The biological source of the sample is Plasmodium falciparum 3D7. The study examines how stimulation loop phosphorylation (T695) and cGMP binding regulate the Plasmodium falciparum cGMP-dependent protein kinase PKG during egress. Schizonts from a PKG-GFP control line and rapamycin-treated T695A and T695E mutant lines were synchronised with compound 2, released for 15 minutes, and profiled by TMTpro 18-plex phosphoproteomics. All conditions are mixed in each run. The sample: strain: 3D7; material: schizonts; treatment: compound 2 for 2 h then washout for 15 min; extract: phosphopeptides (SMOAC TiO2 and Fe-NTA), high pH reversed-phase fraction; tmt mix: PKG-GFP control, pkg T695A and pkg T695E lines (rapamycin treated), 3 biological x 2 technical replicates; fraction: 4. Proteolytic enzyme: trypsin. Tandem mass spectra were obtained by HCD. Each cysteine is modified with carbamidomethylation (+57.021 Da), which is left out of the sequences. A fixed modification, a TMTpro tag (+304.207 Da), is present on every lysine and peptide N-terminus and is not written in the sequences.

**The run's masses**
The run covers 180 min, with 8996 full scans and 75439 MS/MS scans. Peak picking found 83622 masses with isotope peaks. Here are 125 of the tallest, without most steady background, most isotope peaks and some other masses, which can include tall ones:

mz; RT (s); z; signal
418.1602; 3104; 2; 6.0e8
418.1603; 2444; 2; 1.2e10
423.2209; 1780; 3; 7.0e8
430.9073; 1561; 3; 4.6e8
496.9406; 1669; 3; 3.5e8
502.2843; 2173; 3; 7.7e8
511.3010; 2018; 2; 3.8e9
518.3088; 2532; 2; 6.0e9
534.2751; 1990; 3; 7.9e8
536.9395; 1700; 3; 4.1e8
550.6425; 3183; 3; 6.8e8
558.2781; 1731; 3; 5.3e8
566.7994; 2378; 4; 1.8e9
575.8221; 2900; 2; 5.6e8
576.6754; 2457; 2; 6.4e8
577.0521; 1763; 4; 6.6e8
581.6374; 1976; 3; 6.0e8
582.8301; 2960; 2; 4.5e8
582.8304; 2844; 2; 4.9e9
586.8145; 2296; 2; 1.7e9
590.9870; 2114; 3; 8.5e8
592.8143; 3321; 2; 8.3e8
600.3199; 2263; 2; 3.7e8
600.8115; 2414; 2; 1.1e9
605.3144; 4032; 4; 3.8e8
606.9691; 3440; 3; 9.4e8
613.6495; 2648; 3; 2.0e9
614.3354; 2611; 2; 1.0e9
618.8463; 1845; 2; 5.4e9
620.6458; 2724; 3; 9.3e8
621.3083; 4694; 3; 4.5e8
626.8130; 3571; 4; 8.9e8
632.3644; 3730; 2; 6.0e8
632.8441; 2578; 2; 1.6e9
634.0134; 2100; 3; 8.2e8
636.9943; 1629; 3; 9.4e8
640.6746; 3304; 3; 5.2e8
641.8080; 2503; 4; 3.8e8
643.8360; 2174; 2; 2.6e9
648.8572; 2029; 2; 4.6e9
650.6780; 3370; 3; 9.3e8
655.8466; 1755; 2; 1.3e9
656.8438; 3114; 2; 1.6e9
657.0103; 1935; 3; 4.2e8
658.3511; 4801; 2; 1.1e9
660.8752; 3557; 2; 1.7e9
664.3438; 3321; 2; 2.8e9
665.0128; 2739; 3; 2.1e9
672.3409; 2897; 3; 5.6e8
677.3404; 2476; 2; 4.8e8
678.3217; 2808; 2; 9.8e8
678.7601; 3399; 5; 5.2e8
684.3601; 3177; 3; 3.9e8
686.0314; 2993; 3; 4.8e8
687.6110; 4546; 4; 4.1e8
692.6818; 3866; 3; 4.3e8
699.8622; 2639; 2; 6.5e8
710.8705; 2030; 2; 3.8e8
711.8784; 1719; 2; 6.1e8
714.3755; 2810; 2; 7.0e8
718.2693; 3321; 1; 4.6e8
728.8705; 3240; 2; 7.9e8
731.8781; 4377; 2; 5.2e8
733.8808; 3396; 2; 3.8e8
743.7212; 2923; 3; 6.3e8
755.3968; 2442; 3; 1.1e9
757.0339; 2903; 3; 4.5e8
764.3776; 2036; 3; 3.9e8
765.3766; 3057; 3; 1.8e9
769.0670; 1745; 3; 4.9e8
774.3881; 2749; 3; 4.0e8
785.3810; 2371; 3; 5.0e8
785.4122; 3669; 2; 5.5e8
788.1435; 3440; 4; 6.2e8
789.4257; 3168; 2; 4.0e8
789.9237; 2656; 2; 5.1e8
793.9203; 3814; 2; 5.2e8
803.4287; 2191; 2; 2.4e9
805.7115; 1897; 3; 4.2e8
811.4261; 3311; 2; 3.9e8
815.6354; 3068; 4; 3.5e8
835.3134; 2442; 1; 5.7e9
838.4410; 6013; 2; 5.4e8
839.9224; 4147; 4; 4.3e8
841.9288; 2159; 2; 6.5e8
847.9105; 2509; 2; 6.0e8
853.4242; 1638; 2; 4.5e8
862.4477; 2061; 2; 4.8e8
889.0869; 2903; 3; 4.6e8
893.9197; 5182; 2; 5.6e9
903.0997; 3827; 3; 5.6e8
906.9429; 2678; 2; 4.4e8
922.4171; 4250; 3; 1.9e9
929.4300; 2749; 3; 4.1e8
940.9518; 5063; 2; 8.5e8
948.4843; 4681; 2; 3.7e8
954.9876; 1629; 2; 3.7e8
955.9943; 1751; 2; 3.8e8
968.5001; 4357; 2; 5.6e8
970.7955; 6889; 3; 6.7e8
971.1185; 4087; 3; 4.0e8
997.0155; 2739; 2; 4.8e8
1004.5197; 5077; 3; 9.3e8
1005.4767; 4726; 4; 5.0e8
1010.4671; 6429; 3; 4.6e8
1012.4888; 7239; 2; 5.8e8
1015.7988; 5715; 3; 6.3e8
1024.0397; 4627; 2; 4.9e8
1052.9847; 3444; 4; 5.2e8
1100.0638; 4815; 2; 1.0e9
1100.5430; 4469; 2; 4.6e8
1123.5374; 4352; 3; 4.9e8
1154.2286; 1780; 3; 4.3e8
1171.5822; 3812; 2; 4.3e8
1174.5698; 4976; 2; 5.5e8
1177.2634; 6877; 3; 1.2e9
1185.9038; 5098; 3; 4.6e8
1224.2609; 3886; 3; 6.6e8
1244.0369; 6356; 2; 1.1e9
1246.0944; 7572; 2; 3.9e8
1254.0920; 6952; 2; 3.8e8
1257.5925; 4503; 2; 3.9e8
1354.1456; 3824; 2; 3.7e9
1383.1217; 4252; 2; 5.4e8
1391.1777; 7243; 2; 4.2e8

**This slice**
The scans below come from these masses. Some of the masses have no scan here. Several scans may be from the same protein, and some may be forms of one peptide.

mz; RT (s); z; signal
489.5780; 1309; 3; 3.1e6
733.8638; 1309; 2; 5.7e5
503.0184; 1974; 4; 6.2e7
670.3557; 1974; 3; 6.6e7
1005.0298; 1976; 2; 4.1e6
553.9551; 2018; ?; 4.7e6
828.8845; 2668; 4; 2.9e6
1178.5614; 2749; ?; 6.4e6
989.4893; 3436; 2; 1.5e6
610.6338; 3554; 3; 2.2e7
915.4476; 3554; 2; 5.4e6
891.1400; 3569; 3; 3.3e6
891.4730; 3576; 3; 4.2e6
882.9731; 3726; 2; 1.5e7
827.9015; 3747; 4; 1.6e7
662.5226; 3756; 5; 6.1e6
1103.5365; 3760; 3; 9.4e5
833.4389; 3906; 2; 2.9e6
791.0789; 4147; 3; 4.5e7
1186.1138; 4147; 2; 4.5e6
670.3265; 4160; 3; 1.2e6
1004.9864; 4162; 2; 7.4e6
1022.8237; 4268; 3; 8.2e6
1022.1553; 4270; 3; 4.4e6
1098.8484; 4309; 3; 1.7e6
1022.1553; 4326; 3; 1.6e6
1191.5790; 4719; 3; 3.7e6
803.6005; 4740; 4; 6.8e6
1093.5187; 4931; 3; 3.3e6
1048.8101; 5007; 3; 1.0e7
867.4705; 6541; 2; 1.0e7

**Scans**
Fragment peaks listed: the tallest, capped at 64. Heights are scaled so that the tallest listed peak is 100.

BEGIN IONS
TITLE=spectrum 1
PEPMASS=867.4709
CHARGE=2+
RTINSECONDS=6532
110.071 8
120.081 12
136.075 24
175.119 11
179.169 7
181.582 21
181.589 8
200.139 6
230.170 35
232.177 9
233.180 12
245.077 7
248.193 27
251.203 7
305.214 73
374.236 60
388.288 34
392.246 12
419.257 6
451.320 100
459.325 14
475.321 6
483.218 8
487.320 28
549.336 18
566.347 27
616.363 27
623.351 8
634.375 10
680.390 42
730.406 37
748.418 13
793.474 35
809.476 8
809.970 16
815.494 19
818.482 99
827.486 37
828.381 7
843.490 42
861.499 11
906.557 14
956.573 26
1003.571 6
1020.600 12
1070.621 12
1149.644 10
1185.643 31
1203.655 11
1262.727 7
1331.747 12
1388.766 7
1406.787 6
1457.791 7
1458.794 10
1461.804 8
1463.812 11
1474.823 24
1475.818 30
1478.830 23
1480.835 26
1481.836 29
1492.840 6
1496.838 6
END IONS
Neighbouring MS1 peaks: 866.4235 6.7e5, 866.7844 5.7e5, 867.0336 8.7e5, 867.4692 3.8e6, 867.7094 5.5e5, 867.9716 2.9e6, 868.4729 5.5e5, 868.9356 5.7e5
Leading candidate: S(+79.97)IENLLNDK 99%
Matched peaks: {"y1": 451.320, "y2": 566.347, "y3": 680.390, "y4": 793.474, "y5": 906.557, "y6": 1020.600, "y7": 1149.644, "y8": 1262.727, "b4": 828.381, "y6-NH3": 1003.571, "y8-NH3++": 623.351, "b2-H3PO4": 487.320, "b3-H3PO4": 616.363, "b4-H3PO4": 730.406, "b5-H3PO4": 843.490, "b6-H3PO4": 956.573, "b7-H3PO4": 1070.621, "b8-H3PO4": 1185.643, "parent-H3PO4++": 818.482, "tag ion": 305.214}

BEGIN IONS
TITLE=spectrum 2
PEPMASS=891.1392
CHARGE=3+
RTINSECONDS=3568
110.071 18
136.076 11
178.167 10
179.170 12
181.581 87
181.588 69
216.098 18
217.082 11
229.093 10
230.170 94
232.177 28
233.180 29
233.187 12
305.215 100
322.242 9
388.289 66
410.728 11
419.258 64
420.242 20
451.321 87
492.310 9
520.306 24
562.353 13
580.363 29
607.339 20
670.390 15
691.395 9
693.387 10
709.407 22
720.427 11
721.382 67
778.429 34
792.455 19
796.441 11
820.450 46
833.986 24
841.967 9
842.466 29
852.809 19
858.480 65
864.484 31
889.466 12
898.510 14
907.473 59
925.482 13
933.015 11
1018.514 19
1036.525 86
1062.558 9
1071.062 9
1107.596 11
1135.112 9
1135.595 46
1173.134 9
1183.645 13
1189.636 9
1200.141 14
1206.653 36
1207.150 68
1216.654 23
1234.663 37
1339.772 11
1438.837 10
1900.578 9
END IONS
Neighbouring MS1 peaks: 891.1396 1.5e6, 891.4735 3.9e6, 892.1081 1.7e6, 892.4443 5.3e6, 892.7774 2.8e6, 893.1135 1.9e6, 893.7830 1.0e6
Leading candidate: NTSNVSEVVKES(+79.97)EEK 99%
Matched peaks: {"y1": 451.321, "y2": 580.363, "y3": 709.407, "b1": 419.258, "b2": 520.306, "b3": 607.339, "b4": 721.382, "b5": 820.450, "b7": 1036.525, "b8": 1135.595, "b9": 1234.663, "b10++": 833.986, "b11++": 898.510, "y2-H2O": 562.353, "y3-H2O": 691.395, "y4-H3PO4": 778.429, "y6-H3PO4": 1339.772, "y6-H3PO4++": 670.390, "y7-H3PO4": 1438.837, "b6-H2O": 889.466, "b7-H2O": 1018.514, "b9-H2O": 1216.654, "b12-H3PO4++": 933.015, "a2": 492.310, "a4": 693.387, "a5": 792.455, "a8": 1107.596, "parent-H3PO4+++": 858.480, "int(SE)": 217.082, "tag ion": 305.215}

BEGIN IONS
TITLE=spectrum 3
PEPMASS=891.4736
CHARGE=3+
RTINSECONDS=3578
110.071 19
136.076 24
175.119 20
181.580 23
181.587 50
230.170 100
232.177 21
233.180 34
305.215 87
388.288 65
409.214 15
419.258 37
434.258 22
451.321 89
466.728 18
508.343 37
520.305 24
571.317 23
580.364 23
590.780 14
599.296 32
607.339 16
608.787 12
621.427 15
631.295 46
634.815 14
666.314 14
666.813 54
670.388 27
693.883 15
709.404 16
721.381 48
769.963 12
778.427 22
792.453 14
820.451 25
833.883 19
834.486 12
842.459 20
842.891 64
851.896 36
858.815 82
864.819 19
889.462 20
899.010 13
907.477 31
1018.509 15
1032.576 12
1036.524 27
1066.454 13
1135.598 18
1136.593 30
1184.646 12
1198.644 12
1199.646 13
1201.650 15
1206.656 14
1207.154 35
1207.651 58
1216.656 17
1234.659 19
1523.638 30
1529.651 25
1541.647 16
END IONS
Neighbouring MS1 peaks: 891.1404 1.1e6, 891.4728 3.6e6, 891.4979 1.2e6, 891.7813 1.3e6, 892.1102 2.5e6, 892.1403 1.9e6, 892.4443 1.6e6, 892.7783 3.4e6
Leading candidate: NTSNVSEVVKES(+79.97)EEK isolated at M+1 99%
Matched peaks: {"y1": 451.321, "y2": 580.364, "y3": 709.404, "b1": 419.258, "b2": 520.305, "b3": 607.339, "b4": 721.381, "b5": 820.451, "b6": 907.477, "b7": 1036.524, "b8": 1135.598, "b9": 1234.659, "y4-H3PO4": 778.427, "y6-H3PO4++": 670.388, "b7-H2O": 1018.509, "b9-H2O": 1216.656, "a5": 792.453, "tag ion": 305.215, "b8 13C": 1136.593}

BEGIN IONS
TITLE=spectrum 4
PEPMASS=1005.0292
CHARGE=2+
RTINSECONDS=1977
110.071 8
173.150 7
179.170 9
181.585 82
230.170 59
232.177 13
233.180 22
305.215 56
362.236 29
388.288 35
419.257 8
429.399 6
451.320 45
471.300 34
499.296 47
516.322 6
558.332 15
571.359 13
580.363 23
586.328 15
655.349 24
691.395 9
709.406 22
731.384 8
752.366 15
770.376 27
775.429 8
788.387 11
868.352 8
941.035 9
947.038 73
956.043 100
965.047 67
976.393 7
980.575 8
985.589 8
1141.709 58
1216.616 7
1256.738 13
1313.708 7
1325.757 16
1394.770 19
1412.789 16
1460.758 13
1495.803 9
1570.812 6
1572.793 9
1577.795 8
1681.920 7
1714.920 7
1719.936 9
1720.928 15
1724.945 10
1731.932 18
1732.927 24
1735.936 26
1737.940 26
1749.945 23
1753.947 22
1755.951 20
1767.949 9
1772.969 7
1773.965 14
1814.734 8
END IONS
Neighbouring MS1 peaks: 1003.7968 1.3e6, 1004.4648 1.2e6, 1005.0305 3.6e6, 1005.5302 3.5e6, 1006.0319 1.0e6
Leading candidate: GHSS(+79.97)DKEEK 99%
Matched peaks: {"y1": 451.320, "y2": 580.363, "y3": 709.406, "y4": 1141.709, "y4++": 571.359, "y5": 1256.738, "b1": 362.236, "b2": 499.296, "b3": 586.328, "b5": 868.352, "y3-H2O": 691.395, "y6-H3PO4": 1325.757, "y7-H3PO4": 1412.789, "y8-H3PO4++": 775.429, "b4-H3PO4": 655.349, "b5-H3PO4": 770.376, "b8-H3PO4": 1460.758, "a2": 471.300, "a3": 558.332, "parent-H3PO4++": 956.043, "imm. H": 110.071, "tag ion": 305.215}

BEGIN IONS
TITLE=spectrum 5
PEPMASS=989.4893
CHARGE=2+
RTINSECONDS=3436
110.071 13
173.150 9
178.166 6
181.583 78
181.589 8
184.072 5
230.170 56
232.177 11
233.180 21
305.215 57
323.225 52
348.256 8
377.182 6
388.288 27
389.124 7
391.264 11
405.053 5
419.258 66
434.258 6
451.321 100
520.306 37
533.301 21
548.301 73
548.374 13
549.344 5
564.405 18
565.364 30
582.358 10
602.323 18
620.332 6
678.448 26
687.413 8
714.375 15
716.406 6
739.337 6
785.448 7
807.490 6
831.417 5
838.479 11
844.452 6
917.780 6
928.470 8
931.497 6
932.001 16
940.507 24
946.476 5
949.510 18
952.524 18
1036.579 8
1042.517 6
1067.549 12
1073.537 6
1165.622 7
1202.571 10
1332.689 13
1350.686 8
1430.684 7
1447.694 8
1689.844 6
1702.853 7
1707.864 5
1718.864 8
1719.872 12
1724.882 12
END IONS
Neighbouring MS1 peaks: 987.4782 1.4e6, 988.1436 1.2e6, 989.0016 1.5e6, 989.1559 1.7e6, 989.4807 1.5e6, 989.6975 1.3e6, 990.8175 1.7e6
Leading candidate: NEPS(+79.97)VDNCNIK 90%
Matched peaks: {"y1": 451.321, "y2": 564.405, "y3": 678.448, "y4": 838.479, "y5": 952.524, "y6": 1067.549, "b1": 419.258, "b2": 548.301, "y9-H3PO4": 1332.689, "b4-H3PO4": 714.375, "b6-H3PO4": 928.470, "b7-H3PO4": 1042.517, "a1": 391.264, "a2": 520.306, "int(NCN)": 389.124, "tag ion": 305.215}

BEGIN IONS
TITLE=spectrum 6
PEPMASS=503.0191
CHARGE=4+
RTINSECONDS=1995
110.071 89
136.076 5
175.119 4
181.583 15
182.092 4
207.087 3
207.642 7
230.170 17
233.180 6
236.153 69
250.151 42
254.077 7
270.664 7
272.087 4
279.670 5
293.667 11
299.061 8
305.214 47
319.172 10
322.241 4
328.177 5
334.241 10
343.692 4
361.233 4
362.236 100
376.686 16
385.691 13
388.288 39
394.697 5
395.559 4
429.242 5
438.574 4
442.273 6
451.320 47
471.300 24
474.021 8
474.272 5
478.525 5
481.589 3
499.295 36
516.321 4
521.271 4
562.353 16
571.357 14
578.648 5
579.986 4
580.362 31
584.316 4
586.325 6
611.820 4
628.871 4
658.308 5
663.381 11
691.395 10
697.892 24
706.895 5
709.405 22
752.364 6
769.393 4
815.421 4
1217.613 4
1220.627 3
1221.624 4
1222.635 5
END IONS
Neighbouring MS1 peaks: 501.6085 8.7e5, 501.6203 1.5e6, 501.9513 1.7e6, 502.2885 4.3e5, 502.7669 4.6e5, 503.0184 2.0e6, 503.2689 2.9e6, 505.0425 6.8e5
Same neutral mass as scan 4, in a different charge state and at about the same time. The peaks in common include scan 4's b1, b2, b3, y1, y2, y3 and y4++.
Leading candidate: GHSS(+79.97)DKEEK 99%
Matched peaks: {"y1": 451.320, "y2": 580.362, "y3": 709.405, "y4++": 571.357, "y5++": 628.871, "b1": 362.236, "b2": 499.295, "b2++": 250.151, "b3": 586.325, "b3++": 293.667, "y2-H2O": 562.353, "y3-H2O": 691.395, "y6-H3PO4++": 663.381, "y7-H3PO4++": 706.895, "b4-H3PO4++": 328.177, "b5-H3PO4++": 385.691, "a1": 334.241, "a2": 471.300, "parent-H3PO4++++": 478.525, "imm. H": 110.071, "tag ion": 305.214}

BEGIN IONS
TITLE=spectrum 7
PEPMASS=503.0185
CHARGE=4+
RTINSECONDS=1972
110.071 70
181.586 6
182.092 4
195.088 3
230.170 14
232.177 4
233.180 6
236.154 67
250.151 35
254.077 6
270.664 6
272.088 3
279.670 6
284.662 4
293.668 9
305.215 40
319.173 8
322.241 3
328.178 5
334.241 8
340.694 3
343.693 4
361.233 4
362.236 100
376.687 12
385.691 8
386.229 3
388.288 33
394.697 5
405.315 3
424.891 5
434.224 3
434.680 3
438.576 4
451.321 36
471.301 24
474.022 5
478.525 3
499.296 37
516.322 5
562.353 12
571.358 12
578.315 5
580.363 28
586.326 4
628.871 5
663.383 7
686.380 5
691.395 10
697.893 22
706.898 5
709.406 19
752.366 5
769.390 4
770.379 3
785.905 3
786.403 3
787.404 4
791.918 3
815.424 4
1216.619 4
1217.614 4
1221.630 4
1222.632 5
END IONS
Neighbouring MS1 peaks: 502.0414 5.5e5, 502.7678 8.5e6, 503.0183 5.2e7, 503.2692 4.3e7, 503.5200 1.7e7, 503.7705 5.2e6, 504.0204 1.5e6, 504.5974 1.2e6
Same neutral mass as scan 4, in a different charge state and at about the same time. The peaks in common include that scan's b1, b2, b3, y1, y2, y3 and y4++.
Leading candidate: GHSS(+79.97)DKEEK 99%
Matched peaks: {"y1": 451.321, "y2": 580.363, "y3": 709.406, "y4++": 571.358, "y5++": 628.871, "b1": 362.236, "b2": 499.296, "b2++": 250.151, "b3": 586.326, "b3++": 293.668, "b5++": 434.680, "b6+++": 434.224, "y2-H2O": 562.353, "y3-H2O": 691.395, "y6-H3PO4++": 663.383, "y7-H3PO4++": 706.898, "b3-H2O++": 284.662, "b4-H3PO4++": 328.178, "b5-H3PO4": 770.379, "b5-H3PO4++": 385.691, "a1": 334.241, "a2": 471.301, "parent-H3PO4++++": 478.525, "imm. H": 110.071, "tag ion": 305.215}

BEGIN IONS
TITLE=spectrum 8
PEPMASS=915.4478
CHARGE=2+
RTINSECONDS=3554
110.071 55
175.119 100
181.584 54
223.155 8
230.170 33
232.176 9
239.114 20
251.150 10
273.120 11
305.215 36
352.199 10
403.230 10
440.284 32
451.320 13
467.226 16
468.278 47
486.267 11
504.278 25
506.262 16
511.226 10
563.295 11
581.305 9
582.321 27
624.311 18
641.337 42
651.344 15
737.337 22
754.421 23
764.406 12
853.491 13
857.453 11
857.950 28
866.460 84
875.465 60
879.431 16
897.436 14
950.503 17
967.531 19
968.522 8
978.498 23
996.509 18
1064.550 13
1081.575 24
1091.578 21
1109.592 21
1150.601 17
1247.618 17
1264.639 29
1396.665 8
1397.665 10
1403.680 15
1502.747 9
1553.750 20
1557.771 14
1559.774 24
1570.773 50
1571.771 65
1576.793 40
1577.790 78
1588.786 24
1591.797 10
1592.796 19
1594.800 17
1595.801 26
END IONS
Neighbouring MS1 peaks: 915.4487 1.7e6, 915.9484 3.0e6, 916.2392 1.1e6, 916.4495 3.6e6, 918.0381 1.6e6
Leading candidate: YNS(+79.97)NNVIHTIDR 99%
Matched peaks: {"y1": 175.119, "y3": 403.230, "y4": 504.278, "y5": 641.337, "y6": 754.421, "y7": 853.491, "y8": 967.531, "y9": 1081.575, "b1": 468.278, "b2": 582.321, "y2-NH3": 273.120, "y4-H2O": 486.267, "y5-NH3": 624.311, "y8-NH3": 950.503, "y9-NH3": 1064.550, "y10-H3PO4": 1150.601, "y11-H3PO4": 1264.639, "b3-H3PO4": 651.344, "b5-H3PO4": 879.431, "b6-H3PO4": 978.498, "b7-H3PO4": 1091.578, "a1": 440.284, "parent-H3PO4++": 866.460, "int(IH-CO)": 223.155, "int(HT)": 239.114, "int(IH)": 251.150, "int(IHT)": 352.199, "int(HTID)": 467.226, "imm. H": 110.071, "tag ion": 305.215}

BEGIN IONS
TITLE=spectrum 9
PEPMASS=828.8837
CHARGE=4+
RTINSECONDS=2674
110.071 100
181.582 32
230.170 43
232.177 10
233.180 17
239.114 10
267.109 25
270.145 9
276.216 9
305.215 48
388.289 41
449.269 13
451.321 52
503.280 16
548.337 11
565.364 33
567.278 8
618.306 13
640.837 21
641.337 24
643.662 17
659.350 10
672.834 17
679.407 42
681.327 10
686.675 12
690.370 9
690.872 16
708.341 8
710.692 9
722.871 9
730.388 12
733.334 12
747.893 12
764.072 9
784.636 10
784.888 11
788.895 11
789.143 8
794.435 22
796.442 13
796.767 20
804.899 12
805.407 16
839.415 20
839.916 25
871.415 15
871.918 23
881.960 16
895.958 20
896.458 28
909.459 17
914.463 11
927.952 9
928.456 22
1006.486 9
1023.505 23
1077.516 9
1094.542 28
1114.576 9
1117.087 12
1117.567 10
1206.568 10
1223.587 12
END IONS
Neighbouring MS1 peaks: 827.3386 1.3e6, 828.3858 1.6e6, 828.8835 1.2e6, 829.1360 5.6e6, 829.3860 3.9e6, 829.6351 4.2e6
Leading candidate: M(+15.99)DDDKDVNDS(+79.97)IHEANDDNNK 99%
Matched peaks: {"y1": 451.321, "y2": 565.364, "y3": 679.407, "y4": 794.435, "y5": 909.459, "y6": 1023.505, "y7": 1094.542, "y8": 1223.587, "b2": 567.278, "b6++": 672.834, "y2-NH3": 548.337, "y6-NH3": 1006.486, "y7-NH3": 1077.516, "y8-NH3": 1206.568, "b2-CH4SO": 503.280, "b3-CH4SO": 618.306, "b4-CH4SO": 733.334, "b10-H3PO4++": 871.415, "b11-H3PO4++": 927.952, "imm. H": 110.071, "tag ion": 305.215, "b10-H3PO4++ 13C": 871.918}

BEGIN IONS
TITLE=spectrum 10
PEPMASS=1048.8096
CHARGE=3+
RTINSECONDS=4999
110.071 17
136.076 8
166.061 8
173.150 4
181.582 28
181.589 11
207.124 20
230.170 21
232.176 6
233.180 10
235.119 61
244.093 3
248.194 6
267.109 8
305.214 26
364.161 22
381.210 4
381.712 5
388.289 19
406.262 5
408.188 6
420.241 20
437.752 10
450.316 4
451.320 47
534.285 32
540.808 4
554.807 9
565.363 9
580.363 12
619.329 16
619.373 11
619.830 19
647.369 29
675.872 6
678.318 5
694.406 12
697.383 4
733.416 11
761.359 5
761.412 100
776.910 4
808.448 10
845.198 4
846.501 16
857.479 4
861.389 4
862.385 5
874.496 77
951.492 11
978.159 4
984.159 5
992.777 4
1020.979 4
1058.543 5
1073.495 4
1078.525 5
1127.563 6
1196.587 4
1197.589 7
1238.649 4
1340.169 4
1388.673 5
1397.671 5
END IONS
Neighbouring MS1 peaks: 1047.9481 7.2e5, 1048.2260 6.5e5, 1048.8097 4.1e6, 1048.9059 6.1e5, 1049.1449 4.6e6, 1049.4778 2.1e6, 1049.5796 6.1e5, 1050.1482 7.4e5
Leading candidate: DNINIPHEISNSNS(+79.97)S(+79.97)SYNNEK 25%; alternatively DNINIPHEISNS(+79.97)NSS(+79.97)SYNNEK 25%; alternatively DNINIPHEIS(+79.97)NSNSS(+79.97)SYNNEK 20%; alternatively DNINIPHEISNS(+79.97)NS(+79.97)SSYNNEK 5%; alternatively anything else 25%
Matched peaks, taking the likeliest candidate: {"y1": 451.320, "y2": 580.363, "y3": 694.406, "y4": 808.448, "y6": 1058.543, "b1": 420.241, "b2": 534.285, "b3": 647.369, "b4": 761.412, "b5": 874.496, "b7++": 554.807, "b8++": 619.329, "b9++": 675.872, "y7-H3PO4": 1127.563, "a3": 619.373, "a4": 733.416, "a5": 846.501, "int(PH-CO)": 207.124, "int(PH)": 235.119, "int(NE)": 244.093, "int(HE)": 267.109, "int(PHE)": 364.161, "int(PHEISN)": 678.318, "imm. H": 110.071, "imm. Y": 136.076, "tag ion": 305.214, "b8++ 13C": 619.830}

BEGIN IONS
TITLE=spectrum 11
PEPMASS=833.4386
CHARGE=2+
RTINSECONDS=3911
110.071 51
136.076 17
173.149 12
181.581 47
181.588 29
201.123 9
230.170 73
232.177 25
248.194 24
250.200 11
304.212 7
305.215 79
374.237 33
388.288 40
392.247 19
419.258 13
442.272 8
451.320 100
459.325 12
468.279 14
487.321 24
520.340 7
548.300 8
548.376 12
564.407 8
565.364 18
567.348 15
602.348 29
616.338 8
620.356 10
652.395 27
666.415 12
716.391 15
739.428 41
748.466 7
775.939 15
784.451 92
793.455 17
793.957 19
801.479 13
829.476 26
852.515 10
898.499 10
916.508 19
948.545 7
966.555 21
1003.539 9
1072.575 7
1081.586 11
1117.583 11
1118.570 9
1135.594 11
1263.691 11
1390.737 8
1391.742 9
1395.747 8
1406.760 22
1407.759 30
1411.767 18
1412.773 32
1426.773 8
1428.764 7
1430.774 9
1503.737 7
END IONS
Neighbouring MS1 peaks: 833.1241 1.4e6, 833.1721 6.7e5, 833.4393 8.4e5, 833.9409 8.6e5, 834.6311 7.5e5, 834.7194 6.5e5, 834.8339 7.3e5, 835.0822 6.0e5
Leading candidate: S(+79.97)IDNLSSNK 99%
Matched peaks: {"y1": 451.320, "y2": 565.364, "y3": 652.395, "y4": 739.428, "y5": 852.515, "y6": 966.555, "y7": 1081.586, "y6-H2O": 948.545, "b2-H3PO4": 487.321, "b3-H3PO4": 602.348, "b4-H3PO4": 716.391, "b5-H3PO4": 829.476, "b6-H3PO4": 916.508, "b7-H3PO4": 1003.539, "b8-H3PO4": 1117.583, "parent-H3PO4++": 784.451, "tag ion": 305.215}

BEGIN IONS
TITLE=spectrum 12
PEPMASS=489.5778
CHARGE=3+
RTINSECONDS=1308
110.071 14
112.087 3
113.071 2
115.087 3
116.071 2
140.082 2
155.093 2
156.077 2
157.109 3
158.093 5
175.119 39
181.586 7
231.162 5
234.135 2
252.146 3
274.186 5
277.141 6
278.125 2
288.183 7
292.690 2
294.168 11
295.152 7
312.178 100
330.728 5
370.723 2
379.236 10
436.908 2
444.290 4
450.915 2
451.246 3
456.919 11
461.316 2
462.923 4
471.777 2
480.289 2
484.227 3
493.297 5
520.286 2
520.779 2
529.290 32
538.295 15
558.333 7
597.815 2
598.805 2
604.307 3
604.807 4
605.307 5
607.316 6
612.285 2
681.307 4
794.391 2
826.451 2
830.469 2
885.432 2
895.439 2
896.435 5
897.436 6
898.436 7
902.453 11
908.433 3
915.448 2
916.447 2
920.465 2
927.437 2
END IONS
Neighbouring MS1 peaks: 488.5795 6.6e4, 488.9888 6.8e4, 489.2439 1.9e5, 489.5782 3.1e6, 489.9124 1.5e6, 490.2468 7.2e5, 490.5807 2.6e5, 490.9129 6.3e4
Leading candidate: RNIS(+79.97)QGDHR 99%
Matched peaks: {"y1": 175.119, "y2": 312.178, "y4": 484.227, "y5": 612.285, "b1": 461.316, "b1++": 231.162, "b2++": 288.183, "y1-H2O": 157.109, "y1-NH3": 158.093, "y2-H2O": 294.168, "y2-NH3": 295.152, "y6-H3PO4": 681.307, "y7-H3PO4": 794.391, "y8-H3PO4": 908.433, "b2-NH3": 558.333, "b4-H3PO4++": 379.236, "b6-H3PO4++": 471.777, "b7-H3PO4++": 529.290, "b8-H3PO4++": 597.815, "parent-H3PO4+++": 456.919, "imm. H": 110.071, "imm. R-NH3": 112.087}

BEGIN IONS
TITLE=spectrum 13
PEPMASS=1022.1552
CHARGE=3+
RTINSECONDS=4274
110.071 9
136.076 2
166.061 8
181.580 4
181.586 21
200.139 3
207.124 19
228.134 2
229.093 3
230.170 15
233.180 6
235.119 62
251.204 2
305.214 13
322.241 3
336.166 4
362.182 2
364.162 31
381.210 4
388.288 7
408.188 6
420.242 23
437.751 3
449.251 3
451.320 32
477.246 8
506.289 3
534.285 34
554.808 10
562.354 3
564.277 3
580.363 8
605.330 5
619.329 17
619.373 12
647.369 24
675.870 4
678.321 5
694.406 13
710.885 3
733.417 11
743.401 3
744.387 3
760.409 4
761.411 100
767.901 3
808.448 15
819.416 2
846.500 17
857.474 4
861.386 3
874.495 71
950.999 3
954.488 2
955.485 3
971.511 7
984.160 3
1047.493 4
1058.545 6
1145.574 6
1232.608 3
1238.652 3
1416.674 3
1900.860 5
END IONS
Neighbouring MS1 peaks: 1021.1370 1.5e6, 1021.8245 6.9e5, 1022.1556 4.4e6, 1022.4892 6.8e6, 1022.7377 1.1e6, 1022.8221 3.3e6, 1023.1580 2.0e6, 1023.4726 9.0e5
Leading candidate: DNINIPHEISNS(+79.97)NSSSYNNEK 50%; alternatively DNINIPHEIS(+79.97)NSNSSSYNNEK 45%
Matched peaks, taking the likeliest candidate: {"y1": 451.320, "y2": 580.363, "y3": 694.406, "y4": 808.448, "y5": 971.511, "y6": 1058.545, "y7": 1145.574, "y8": 1232.608, "b1": 420.242, "b2": 534.285, "b3": 647.369, "b4": 761.411, "b5": 874.495, "b7++": 554.808, "b8++": 619.329, "b9++": 675.870, "y2-H2O": 562.354, "y5-NH3": 954.488, "b4-H2O": 743.401, "b4-NH3": 744.387, "b5-NH3": 857.474, "b11-NH3++": 767.901, "a2": 506.289, "a3": 619.373, "a4": 733.417, "a5": 846.500, "int(NI-CO)": 200.139, "int(PH-CO)": 207.124, "int(NI)": 228.134, "int(NN)": 229.093, "int(PH)": 235.119, "int(PHE)": 364.162, "int(IPHE)": 477.246, "int(PHEIS)": 564.277, "int(PHEISN)": 678.321, "imm. H": 110.071, "imm. Y": 136.076, "tag ion": 305.214}

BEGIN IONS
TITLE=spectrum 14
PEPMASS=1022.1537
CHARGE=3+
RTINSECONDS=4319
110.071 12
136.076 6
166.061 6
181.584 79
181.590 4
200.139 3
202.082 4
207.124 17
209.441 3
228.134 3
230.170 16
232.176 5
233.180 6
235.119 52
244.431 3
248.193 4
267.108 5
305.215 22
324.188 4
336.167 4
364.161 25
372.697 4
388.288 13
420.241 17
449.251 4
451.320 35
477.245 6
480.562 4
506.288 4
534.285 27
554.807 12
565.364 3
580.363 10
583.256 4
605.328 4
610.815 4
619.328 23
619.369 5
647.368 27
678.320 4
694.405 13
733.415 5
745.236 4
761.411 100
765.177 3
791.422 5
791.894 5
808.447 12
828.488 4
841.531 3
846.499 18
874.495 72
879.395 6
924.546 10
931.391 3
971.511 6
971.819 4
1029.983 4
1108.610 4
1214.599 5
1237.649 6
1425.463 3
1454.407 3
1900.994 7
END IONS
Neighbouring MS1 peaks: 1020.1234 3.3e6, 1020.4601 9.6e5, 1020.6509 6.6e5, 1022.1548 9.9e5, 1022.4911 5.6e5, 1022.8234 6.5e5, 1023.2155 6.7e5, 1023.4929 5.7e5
Leading candidate: DNINIPHEISNSNSSS(+79.97)YNNEK 35%; alternatively DNINIPHEISNSNSS(+79.97)SYNNEK 30%; alternatively DNINIPHEISNSNS(+79.97)SSYNNEK 20%; alternatively DNINIPHEISNS(+79.97)NSSSYNNEK 5%
Matched peaks, taking the likeliest candidate: {"y1": 451.320, "y2": 580.363, "y3": 694.405, "y4": 808.447, "y5": 971.511, "b1": 420.241, "b2": 534.285, "b3": 647.368, "b4": 761.411, "b5": 874.495, "b7": 1108.610, "b7++": 554.807, "b8": 1237.649, "b8++": 619.328, "y4-NH3": 791.422, "y8-H3PO4": 1214.599, "b8-NH3++": 610.815, "a2": 506.288, "a3": 619.369, "a4": 733.415, "a5": 846.499, "int(NI-CO)": 200.139, "int(SN)": 202.082, "int(PH-CO)": 207.124, "int(NI)": 228.134, "int(PH)": 235.119, "int(HE)": 267.108, "int(PHE)": 364.161, "int(IPHE)": 477.245, "int(PHEISN)": 678.320, "imm. H": 110.071, "imm. Y": 136.076, "tag ion": 305.215}

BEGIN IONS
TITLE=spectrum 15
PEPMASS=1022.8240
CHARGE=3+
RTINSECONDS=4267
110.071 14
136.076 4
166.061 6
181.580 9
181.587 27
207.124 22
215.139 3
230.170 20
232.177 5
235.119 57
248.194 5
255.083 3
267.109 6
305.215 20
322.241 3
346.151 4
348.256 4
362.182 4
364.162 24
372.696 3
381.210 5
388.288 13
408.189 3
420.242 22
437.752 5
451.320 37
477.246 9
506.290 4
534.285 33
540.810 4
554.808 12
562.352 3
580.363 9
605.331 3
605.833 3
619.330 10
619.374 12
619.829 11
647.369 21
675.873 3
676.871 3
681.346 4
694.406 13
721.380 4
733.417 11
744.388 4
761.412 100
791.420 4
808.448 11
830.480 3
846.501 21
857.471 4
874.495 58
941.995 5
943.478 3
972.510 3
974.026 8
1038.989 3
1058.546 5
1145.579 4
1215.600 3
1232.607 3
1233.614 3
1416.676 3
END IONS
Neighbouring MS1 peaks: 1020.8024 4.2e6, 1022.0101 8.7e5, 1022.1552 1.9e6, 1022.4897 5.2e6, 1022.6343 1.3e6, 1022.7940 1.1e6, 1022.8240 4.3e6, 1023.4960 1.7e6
Leading candidate: DNINIPHEIS(+79.97)NSNSSSYNNEK isolated at M+2 45%; alternatively DNINIPHEISNS(+79.97)NSSSYNNEK isolated at M+2 45%
Matched peaks, taking the likeliest candidate: {"y1": 451.320, "y2": 580.363, "y3": 694.406, "y4": 808.448, "y6": 1058.546, "y7": 1145.579, "y8": 1232.607, "b1": 420.242, "b2": 534.285, "b3": 647.369, "b4": 761.412, "b5": 874.495, "b7++": 554.808, "b8++": 619.330, "b9++": 675.873, "y2-H2O": 562.352, "y4-NH3": 791.420, "b4-NH3": 744.388, "b5-NH3": 857.471, "a2": 506.290, "a3": 619.374, "a4": 733.417, "a5": 846.501, "int(PH-CO)": 207.124, "int(PH)": 235.119, "int(HE)": 267.109, "int(PHE-H2O)": 346.151, "int(PHE)": 364.162, "int(IPHE)": 477.246, "imm. H": 110.071, "imm. Y": 136.076, "tag ion": 305.215, "b8++ 13C": 619.829, "y8 13C": 1233.614}

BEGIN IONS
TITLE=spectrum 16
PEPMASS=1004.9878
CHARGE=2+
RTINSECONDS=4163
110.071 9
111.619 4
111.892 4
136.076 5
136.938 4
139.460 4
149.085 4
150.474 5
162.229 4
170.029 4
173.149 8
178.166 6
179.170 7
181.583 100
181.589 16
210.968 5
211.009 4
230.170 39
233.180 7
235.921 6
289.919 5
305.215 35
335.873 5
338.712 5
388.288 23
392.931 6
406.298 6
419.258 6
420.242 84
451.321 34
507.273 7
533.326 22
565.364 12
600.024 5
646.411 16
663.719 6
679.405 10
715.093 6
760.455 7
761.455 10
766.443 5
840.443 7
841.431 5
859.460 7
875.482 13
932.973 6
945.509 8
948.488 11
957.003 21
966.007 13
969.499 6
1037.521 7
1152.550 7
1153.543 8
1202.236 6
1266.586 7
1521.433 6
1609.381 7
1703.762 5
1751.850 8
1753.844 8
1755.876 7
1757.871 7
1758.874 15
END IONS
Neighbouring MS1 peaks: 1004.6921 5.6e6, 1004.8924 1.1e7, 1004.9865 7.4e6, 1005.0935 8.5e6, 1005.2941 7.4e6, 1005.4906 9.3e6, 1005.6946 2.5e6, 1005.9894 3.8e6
Leading candidate: DILNDS(+79.97)QCNNK 99%
Matched peaks: {"y1": 451.321, "y2": 565.364, "y3": 679.405, "b1": 420.242, "b2": 533.326, "b3": 646.411, "b4": 760.455, "b5": 875.482, "tag ion": 305.215}

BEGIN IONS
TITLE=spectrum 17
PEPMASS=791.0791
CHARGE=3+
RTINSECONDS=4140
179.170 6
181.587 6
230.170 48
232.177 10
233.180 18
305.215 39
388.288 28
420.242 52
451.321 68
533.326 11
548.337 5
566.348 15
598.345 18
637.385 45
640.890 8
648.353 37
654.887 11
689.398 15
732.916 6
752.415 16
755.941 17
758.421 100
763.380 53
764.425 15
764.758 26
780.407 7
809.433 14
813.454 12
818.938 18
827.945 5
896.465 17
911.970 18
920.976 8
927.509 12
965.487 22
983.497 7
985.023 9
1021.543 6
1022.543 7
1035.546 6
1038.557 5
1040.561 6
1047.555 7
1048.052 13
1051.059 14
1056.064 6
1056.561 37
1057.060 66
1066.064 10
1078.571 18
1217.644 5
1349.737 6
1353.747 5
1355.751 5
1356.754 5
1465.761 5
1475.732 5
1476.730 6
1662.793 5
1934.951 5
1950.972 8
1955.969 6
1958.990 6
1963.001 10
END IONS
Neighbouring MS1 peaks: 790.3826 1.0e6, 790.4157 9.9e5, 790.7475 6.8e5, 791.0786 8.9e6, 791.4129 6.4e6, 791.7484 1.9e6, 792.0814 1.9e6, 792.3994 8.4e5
Leading candidate: DIDDKIS(+79.97)SGDADK 99%
Matched peaks: {"y1": 451.321, "y2": 566.348, "y3": 637.385, "y4": 752.415, "y5": 809.433, "y6": 896.465, "b1": 420.242, "b2": 533.326, "b3": 648.353, "b4": 763.380, "b5++": 598.345, "b6++": 654.887, "y2-H2O": 548.337, "y7-H3PO4": 965.487, "y8-H3PO4": 1078.571, "y9-H3PO4++": 755.941, "y10-H3PO4++": 813.454, "y12-NH3": 1934.951, "y12-H3PO4++": 927.509, "b7-H3PO4++": 689.398, "b8-H3PO4++": 732.916, "b10-H3PO4++": 818.938, "b12-H3PO4++": 911.970, "parent-H3PO4+++": 758.421, "tag ion": 305.215}

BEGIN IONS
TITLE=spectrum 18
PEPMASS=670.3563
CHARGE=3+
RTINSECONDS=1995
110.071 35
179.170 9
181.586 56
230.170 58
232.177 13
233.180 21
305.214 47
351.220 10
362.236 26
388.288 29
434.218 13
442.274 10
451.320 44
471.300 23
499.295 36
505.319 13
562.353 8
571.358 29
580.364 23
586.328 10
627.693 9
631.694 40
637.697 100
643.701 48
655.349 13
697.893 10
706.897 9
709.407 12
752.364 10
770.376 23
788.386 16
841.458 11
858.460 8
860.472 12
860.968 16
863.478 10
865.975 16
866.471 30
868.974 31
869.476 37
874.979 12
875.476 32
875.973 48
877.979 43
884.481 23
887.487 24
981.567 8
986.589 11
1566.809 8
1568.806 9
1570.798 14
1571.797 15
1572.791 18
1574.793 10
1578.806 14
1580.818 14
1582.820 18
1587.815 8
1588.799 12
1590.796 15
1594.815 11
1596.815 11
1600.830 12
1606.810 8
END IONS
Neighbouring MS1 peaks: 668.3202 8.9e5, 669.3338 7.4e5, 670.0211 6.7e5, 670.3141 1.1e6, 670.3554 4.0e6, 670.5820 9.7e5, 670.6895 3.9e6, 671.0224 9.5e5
Same neutral mass as scan 6, in a different charge state and at about the same time. Recurring here: that scan's b1, b2, b3, y1, y2, y3 and y4++.
Leading candidate: GHSS(+79.97)DKEEK 95%
Matched peaks: {"y1": 451.320, "y2": 580.364, "y3": 709.407, "y4++": 571.358, "b1": 362.236, "b2": 499.295, "b3": 586.328, "y2-H2O": 562.353, "y7-H3PO4++": 706.897, "b4-H3PO4": 655.349, "b5-H3PO4": 770.376, "a2": 471.300, "parent-H3PO4+++": 637.697, "imm. H": 110.071, "tag ion": 305.214}

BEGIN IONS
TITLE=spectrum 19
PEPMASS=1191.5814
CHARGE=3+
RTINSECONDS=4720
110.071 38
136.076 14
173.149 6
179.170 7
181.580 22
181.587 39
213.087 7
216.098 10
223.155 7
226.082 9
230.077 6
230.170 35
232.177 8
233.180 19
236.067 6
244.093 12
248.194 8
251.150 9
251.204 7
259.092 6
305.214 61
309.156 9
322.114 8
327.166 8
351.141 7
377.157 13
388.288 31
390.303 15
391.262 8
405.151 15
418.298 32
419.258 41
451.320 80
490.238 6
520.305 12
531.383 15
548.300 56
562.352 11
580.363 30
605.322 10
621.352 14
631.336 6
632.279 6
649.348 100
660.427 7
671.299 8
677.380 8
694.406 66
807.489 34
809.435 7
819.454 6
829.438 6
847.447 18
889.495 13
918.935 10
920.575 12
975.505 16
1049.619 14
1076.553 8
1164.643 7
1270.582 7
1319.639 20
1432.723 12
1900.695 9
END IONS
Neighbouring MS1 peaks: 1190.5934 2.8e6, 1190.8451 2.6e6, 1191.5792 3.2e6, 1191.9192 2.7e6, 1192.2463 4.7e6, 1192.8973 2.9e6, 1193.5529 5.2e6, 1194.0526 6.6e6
Leading candidate: NETPTQTNEITS(+79.97)DHLNTQDEIINEK 55%; alternatively NETPTQTNEITSDHLNT(+79.97)QDEIINEK 30%; alternatively NETPTQTNEIT(+79.97)SDHLNTQDEIINEK 10%
Matched peaks, taking the likeliest candidate: {"y1": 451.320, "y2": 580.363, "y3": 694.406, "y4": 807.489, "y5": 920.575, "y6": 1049.619, "y7": 1164.643, "b1": 419.258, "b2": 548.300, "b3": 649.348, "b5": 847.447, "b6": 975.505, "b7": 1076.553, "b9": 1319.639, "b10": 1432.723, "y2-H2O": 562.352, "y3-NH3": 677.380, "b3-H2O": 631.336, "b5-H2O": 829.438, "a1": 391.262, "a2": 520.305, "a3": 621.352, "a5": 819.454, "int(TN)": 216.098, "int(HL-CO)": 223.155, "int(NE-H2O)": 226.082, "int(NE)": 244.093, "int(HL)": 251.150, "int(PTQ-H2O)": 309.156, "int(PTQ)": 327.166, "int(PTQTNE)": 671.299, "imm. H": 110.071, "tag ion": 305.214}

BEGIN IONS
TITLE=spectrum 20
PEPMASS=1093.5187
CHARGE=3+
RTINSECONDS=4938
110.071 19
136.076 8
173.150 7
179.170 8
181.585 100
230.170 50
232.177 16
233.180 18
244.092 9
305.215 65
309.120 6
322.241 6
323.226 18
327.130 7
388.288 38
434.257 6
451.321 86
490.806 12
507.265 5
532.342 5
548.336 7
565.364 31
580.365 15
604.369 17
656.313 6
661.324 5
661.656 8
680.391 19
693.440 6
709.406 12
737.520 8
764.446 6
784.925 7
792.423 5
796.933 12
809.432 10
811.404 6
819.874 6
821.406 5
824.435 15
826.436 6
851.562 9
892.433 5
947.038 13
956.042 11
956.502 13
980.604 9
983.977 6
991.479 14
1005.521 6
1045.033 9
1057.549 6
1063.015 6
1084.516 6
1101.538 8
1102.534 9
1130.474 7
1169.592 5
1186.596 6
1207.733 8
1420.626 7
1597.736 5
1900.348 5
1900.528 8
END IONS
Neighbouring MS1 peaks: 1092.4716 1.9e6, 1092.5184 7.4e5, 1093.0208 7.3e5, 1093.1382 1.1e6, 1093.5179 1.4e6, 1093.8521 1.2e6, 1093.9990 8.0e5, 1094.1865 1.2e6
Leading candidate: KNEINMNDQDS(+79.97)DETFEDNK 99%
Matched peaks: {"y1": 451.321, "y2": 565.364, "y3": 680.391, "y4": 809.432, "y5": 956.502, "y6": 1057.549, "y7": 1186.596, "b1": 737.520, "b2": 851.562, "b3": 980.604, "b3++": 490.806, "b5": 1207.733, "b5++": 604.369, "y2-NH3": 548.336, "tag ion": 305.215}

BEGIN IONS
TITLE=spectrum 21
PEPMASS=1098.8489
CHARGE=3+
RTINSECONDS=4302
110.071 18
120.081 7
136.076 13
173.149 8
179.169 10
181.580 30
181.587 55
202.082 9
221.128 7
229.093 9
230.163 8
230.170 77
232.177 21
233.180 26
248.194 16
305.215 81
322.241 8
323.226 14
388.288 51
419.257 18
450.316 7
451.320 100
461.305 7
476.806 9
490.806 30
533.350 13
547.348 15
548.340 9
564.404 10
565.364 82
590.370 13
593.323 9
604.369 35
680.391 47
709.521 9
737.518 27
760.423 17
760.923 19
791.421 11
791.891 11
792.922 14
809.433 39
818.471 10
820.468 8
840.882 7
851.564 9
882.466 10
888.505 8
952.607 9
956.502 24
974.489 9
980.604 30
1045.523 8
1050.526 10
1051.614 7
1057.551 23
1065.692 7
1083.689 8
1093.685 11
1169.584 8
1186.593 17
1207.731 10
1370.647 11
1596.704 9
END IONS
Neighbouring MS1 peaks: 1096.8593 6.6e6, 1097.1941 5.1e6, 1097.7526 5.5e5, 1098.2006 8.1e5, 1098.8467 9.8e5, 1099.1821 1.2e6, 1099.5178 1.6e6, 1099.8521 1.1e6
Against scan 20, the neutral mass is about 15.99 Da heavier. The peaks in common include scan 20's b5++, y1, y2, y3, y4, y5, y6 and y7.
Leading candidate: KNEINM(+15.99)NDQDS(+79.97)DETFEDNK 99%
Matched peaks: {"y1": 451.320, "y2": 565.364, "y3": 680.391, "y4": 809.433, "y5": 956.502, "y6": 1057.551, "y7": 1186.593, "b1": 737.518, "b2": 851.564, "b3": 980.604, "b3++": 490.806, "b4": 1093.685, "b4++": 547.348, "b5": 1207.731, "b5++": 604.369, "y2-NH3": 548.340, "y4-H2O": 791.421, "y9-H3PO4": 1370.647, "a1": 709.521, "a3": 952.607, "a4": 1065.692, "imm. F": 120.081, "tag ion": 305.215}

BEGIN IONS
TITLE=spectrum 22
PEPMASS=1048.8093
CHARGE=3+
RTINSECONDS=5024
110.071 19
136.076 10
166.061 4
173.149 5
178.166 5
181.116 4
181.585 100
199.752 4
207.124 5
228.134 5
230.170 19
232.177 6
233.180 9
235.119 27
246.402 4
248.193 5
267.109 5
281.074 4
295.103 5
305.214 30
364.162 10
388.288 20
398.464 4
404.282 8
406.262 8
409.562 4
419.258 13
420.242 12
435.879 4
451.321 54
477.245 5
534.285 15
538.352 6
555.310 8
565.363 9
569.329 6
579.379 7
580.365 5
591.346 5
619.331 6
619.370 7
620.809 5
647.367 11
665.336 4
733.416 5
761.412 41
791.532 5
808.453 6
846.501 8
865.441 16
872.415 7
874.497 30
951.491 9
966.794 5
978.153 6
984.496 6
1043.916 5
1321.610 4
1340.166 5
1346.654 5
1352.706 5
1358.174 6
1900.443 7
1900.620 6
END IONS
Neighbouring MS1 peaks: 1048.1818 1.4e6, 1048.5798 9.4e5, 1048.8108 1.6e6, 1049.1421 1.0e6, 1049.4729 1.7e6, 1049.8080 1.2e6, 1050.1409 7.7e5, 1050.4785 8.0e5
Leading candidate: DNINIPHEIS(+79.97)NS(+79.97)NSSSYNNEK 30%; alternatively DNINIPHEISNSNSS(+79.97)S(+79.97)YNNEK 5%; alternatively DNINIPHEISNSNS(+79.97)SS(+79.97)YNNEK 5%; alternatively DNINIPHEISNSNS(+79.97)S(+79.97)SYNNEK 5%; alternatively anything else 55%
Matched peaks, taking the likeliest candidate: {"y1": 451.321, "y2": 580.365, "y4": 808.453, "y9": 1346.654, "b1": 420.242, "b2": 534.285, "b3": 647.367, "b4": 761.412, "b5": 874.497, "b8++": 619.331, "a3": 619.370, "a4": 733.416, "a5": 846.501, "int(PHE)": 364.162, "int(IPHE)": 477.245, "imm. H": 110.071, "imm. Y": 136.076, "tag ion": 305.214}

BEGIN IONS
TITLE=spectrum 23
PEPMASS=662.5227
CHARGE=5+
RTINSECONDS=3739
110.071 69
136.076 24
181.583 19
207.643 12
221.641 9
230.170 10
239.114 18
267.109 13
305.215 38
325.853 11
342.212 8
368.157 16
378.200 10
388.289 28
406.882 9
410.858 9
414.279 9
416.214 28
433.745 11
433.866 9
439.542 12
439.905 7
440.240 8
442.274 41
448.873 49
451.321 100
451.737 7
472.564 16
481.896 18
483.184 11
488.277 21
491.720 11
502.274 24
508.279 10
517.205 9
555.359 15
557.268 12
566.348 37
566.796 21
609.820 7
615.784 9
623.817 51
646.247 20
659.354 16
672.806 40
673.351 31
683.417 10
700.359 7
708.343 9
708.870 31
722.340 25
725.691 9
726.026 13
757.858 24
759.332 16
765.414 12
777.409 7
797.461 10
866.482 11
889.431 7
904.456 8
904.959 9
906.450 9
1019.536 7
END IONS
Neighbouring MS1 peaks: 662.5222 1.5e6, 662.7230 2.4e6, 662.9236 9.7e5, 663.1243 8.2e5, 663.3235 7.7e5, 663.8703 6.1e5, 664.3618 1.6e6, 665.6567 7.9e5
Leading candidate: HLQNS(+79.97)HENVAIYDTHEIENNDK 99%
Matched peaks: {"y1": 451.321, "y2": 566.348, "b1": 442.274, "b1++": 221.641, "b2": 555.359, "b3": 683.417, "b3++": 342.212, "b4": 797.461, "b7++": 615.784, "b7+++": 410.858, "b8++": 672.806, "b8+++": 448.873, "b9++": 722.340, "b9+++": 481.896, "b10++": 757.858, "y4-NH3": 777.409, "y5-NH3": 906.450, "y6-NH3": 1019.536, "y12-NH3++": 889.431, "b5-H3PO4": 866.482, "b5-H3PO4++": 433.745, "b6-H3PO4++": 502.274, "b7-H3PO4++": 566.796, "b8-H3PO4++": 623.817, "b9-H3PO4++": 673.351, "b10-H3PO4++": 708.870, "b11-H3PO4++": 765.414, "b13-H3PO4++": 904.456, "a1": 414.279, "int(TH)": 239.114, "int(HE)": 267.109, "int(THE)": 368.157, "int(DTHE)": 483.184, "int(YDTH)": 517.205, "imm. H": 110.071, "imm. Y": 136.076, "tag ion": 305.215, "b13-H3PO4++ 13C": 904.959}

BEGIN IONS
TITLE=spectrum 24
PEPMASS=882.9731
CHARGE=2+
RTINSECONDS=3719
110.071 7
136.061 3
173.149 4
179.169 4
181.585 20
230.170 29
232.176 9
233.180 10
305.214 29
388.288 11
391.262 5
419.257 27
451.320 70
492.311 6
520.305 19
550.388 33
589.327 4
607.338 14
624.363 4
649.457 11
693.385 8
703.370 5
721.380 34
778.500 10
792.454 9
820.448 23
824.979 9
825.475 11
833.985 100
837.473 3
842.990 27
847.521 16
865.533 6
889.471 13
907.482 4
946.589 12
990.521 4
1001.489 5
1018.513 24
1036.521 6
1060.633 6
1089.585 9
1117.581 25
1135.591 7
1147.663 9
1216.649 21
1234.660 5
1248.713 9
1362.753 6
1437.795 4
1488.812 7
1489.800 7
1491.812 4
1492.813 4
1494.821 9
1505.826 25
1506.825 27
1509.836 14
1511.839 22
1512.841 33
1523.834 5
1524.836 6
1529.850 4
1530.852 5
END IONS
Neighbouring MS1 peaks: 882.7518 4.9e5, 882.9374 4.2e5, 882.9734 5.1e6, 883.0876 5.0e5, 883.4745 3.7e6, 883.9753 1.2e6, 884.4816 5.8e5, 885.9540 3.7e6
Relative to scan 2, this peptide measures about 906.46 Da lighter. Recurring here: scan 2's b1, b2, b3, b4, b5 and y1.
Leading candidate: NTSNVS(+79.97)EVVK 99%
Matched peaks: {"y1": 451.320, "y2": 550.388, "y3": 649.457, "y4": 778.500, "b1": 419.257, "b2": 520.305, "b3": 607.338, "b4": 721.380, "b5": 820.448, "y5-H3PO4": 847.521, "y6-H3PO4": 946.589, "y7-H3PO4": 1060.633, "y8-H3PO4": 1147.663, "y9-H3PO4": 1248.713, "b3-H2O": 589.327, "b4-H2O": 703.370, "b6-H3PO4": 889.471, "b7-H3PO4": 1018.513, "b8-H3PO4": 1117.581, "b9-H3PO4": 1216.649, "a1": 391.262, "a2": 492.311, "a4": 693.385, "a5": 792.454, "parent-H3PO4++": 833.985, "tag ion": 305.214}

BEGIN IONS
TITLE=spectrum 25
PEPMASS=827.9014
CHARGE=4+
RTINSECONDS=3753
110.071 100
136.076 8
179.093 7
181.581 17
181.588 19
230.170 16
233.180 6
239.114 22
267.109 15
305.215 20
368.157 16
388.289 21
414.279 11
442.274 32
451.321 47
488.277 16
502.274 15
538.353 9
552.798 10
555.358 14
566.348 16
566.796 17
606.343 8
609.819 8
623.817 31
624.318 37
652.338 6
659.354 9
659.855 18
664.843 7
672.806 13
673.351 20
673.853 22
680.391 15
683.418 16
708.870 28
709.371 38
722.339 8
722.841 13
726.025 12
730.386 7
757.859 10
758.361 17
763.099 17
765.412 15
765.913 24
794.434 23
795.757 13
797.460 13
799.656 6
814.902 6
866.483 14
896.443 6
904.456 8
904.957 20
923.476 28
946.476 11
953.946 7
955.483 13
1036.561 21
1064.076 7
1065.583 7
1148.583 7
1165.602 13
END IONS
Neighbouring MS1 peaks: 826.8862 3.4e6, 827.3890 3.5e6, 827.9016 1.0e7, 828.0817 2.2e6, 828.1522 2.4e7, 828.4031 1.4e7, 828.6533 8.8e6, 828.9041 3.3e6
The same neutral mass as scan 23, in a different charge state and at about the same time. Shared peaks include that scan's b2, b3, b4, b8++, b9++, b10++, y1 and y2.
Leading candidate: HLQNS(+79.97)HENVAIYDTHEIENNDK 99%
Matched peaks: {"y1": 451.321, "y2": 566.348, "y3": 680.391, "y4": 794.434, "y5": 923.476, "y6": 1036.561, "y7": 1165.602, "b1": 442.274, "b2": 555.358, "b3": 683.418, "b4": 797.460, "b8++": 672.806, "b9++": 722.339, "b10++": 757.859, "y7-NH3": 1148.583, "b5-H3PO4": 866.483, "b6-H3PO4++": 502.274, "b7-H3PO4++": 566.796, "b8-H3PO4++": 623.817, "b9-H3PO4++": 673.351, "b10-H3PO4++": 708.870, "b11-H3PO4++": 765.412, "b13-H3PO4++": 904.456, "a1": 414.279, "int(TH)": 239.114, "int(HE)": 267.109, "int(THE)": 368.157, "imm. H": 110.071, "imm. Y": 136.076, "tag ion": 305.215, "b8-H3PO4++ 13C": 624.318, "b9-H3PO4++ 13C": 673.853, "b10-H3PO4++ 13C": 709.371, "b9++ 13C": 722.841, "b10++ 13C": 758.361, "b11-H3PO4++ 13C": 765.913}

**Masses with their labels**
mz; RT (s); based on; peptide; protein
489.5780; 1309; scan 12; RNIS(+79.97)QGDHR; Protein phosphatase PPM4, putative (Q8I4U1)
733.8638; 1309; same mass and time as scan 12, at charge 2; RNIS(+79.97)QGDHR; Protein phosphatase PPM4, putative (Q8I4U1)
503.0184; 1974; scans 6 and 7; GHSS(+79.97)DKEEK; ATG11
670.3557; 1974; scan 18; GHSS(+79.97)DKEEK; ATG11
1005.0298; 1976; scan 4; GHSS(+79.97)DKEEK; ATG11
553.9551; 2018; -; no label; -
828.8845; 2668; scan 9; M(+15.99)DDDKDVNDS(+79.97)IHEANDDNNK; Protein phosphatase PPM4, putative (Q8I4U1)
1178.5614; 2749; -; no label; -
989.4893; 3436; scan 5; NEPS(+79.97)VDNCNIK; Protein phosphatase PPM4, putative (Q8I4U1)
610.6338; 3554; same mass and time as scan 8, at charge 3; YNS(+79.97)NNVIHTIDR; Protein phosphatase PPM4, putative (Q8I4U1)
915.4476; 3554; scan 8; YNS(+79.97)NNVIHTIDR; Protein phosphatase PPM4, putative (Q8I4U1)
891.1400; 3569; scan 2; NTSNVSEVVKES(+79.97)EEK; Protein phosphatase PPM4, putative (Q8I4U1)
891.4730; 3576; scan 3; NTSNVSEVVKES(+79.97)EEK isolated at M+1; Protein phosphatase PPM4, putative (Q8I4U1)
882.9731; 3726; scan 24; NTSNVS(+79.97)EVVK; Protein phosphatase PPM4, putative (Q8I4U1)
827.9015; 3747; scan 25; HLQNS(+79.97)HENVAIYDTHEIENNDK; ATG11
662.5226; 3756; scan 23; HLQNS(+79.97)HENVAIYDTHEIENNDK; ATG11
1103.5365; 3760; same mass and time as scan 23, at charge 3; HLQNS(+79.97)HENVAIYDTHEIENNDK; ATG11
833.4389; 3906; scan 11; S(+79.97)IDNLSSNK; Uncharacterized protein (Q8IKP8)
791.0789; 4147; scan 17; DIDDKIS(+79.97)SGDADK; Protein phosphatase PPM4, putative (Q8I4U1)
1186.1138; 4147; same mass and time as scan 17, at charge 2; DIDDKIS(+79.97)SGDADK; Protein phosphatase PPM4, putative (Q8I4U1)
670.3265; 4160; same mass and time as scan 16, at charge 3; DILNDS(+79.97)QCNNK; Protein phosphatase PPM4, putative (Q8I4U1)
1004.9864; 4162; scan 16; DILNDS(+79.97)QCNNK; Protein phosphatase PPM4, putative (Q8I4U1)
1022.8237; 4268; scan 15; DNINIPHEIS(+79.97)NSNSSSYNNEK isolated at M+2 (site uncertain); Protein phosphatase PPM4, putative (Q8I4U1)
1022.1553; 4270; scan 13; DNINIPHEISNS(+79.97)NSSSYNNEK (site uncertain); Protein phosphatase PPM4, putative (Q8I4U1)
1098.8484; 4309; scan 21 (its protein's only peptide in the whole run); KNEINM(+15.99)NDQDS(+79.97)DETFEDNK; Uncharacterized protein (Q8IB38) (rests on one peptide)
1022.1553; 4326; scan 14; DNINIPHEISNSNSSS(+79.97)YNNEK (site uncertain); Protein phosphatase PPM4, putative (Q8I4U1)
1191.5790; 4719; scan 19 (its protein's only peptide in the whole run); NETPTQTNEITS(+79.97)DHLNTQDEIINEK (site uncertain); Uncharacterized protein (Q8IK09) (rests on one peptide)
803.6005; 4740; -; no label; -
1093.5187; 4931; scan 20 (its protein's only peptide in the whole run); KNEINMNDQDS(+79.97)DETFEDNK; Uncharacterized protein (Q8IB38) (rests on one peptide)
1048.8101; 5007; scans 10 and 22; DNINIPHEIS(+79.97)NS(+79.97)NSSSYNNEK (only a guess); Protein phosphatase PPM4, putative (Q8I4U1), if the peptide is right
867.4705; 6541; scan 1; S(+79.97)IENLLNDK; ATG11

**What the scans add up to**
- Scans 1, 4, 6, 7, 18, 23 and 25: 3 peptides of Putative autophagy-related protein 11 (ATG11, Q8I659). These scans cover residues 34-42, 165-186 and 1232-1240 of its 1383 residues.
- Scans 2, 3, 5, 8, 9, 12, 13, 14, 15, 16, 17 and 24: 9 peptides of Protein phosphatase PPM4, putative (PF3D7_1249300, Q8I4U1). These scans cover residues 29-49, 56-68, 72-91, 262-272, 276-286, 374-388, 576-584 and 636-647 of its 1027 residues. Scans 10 and 22 may belong here too.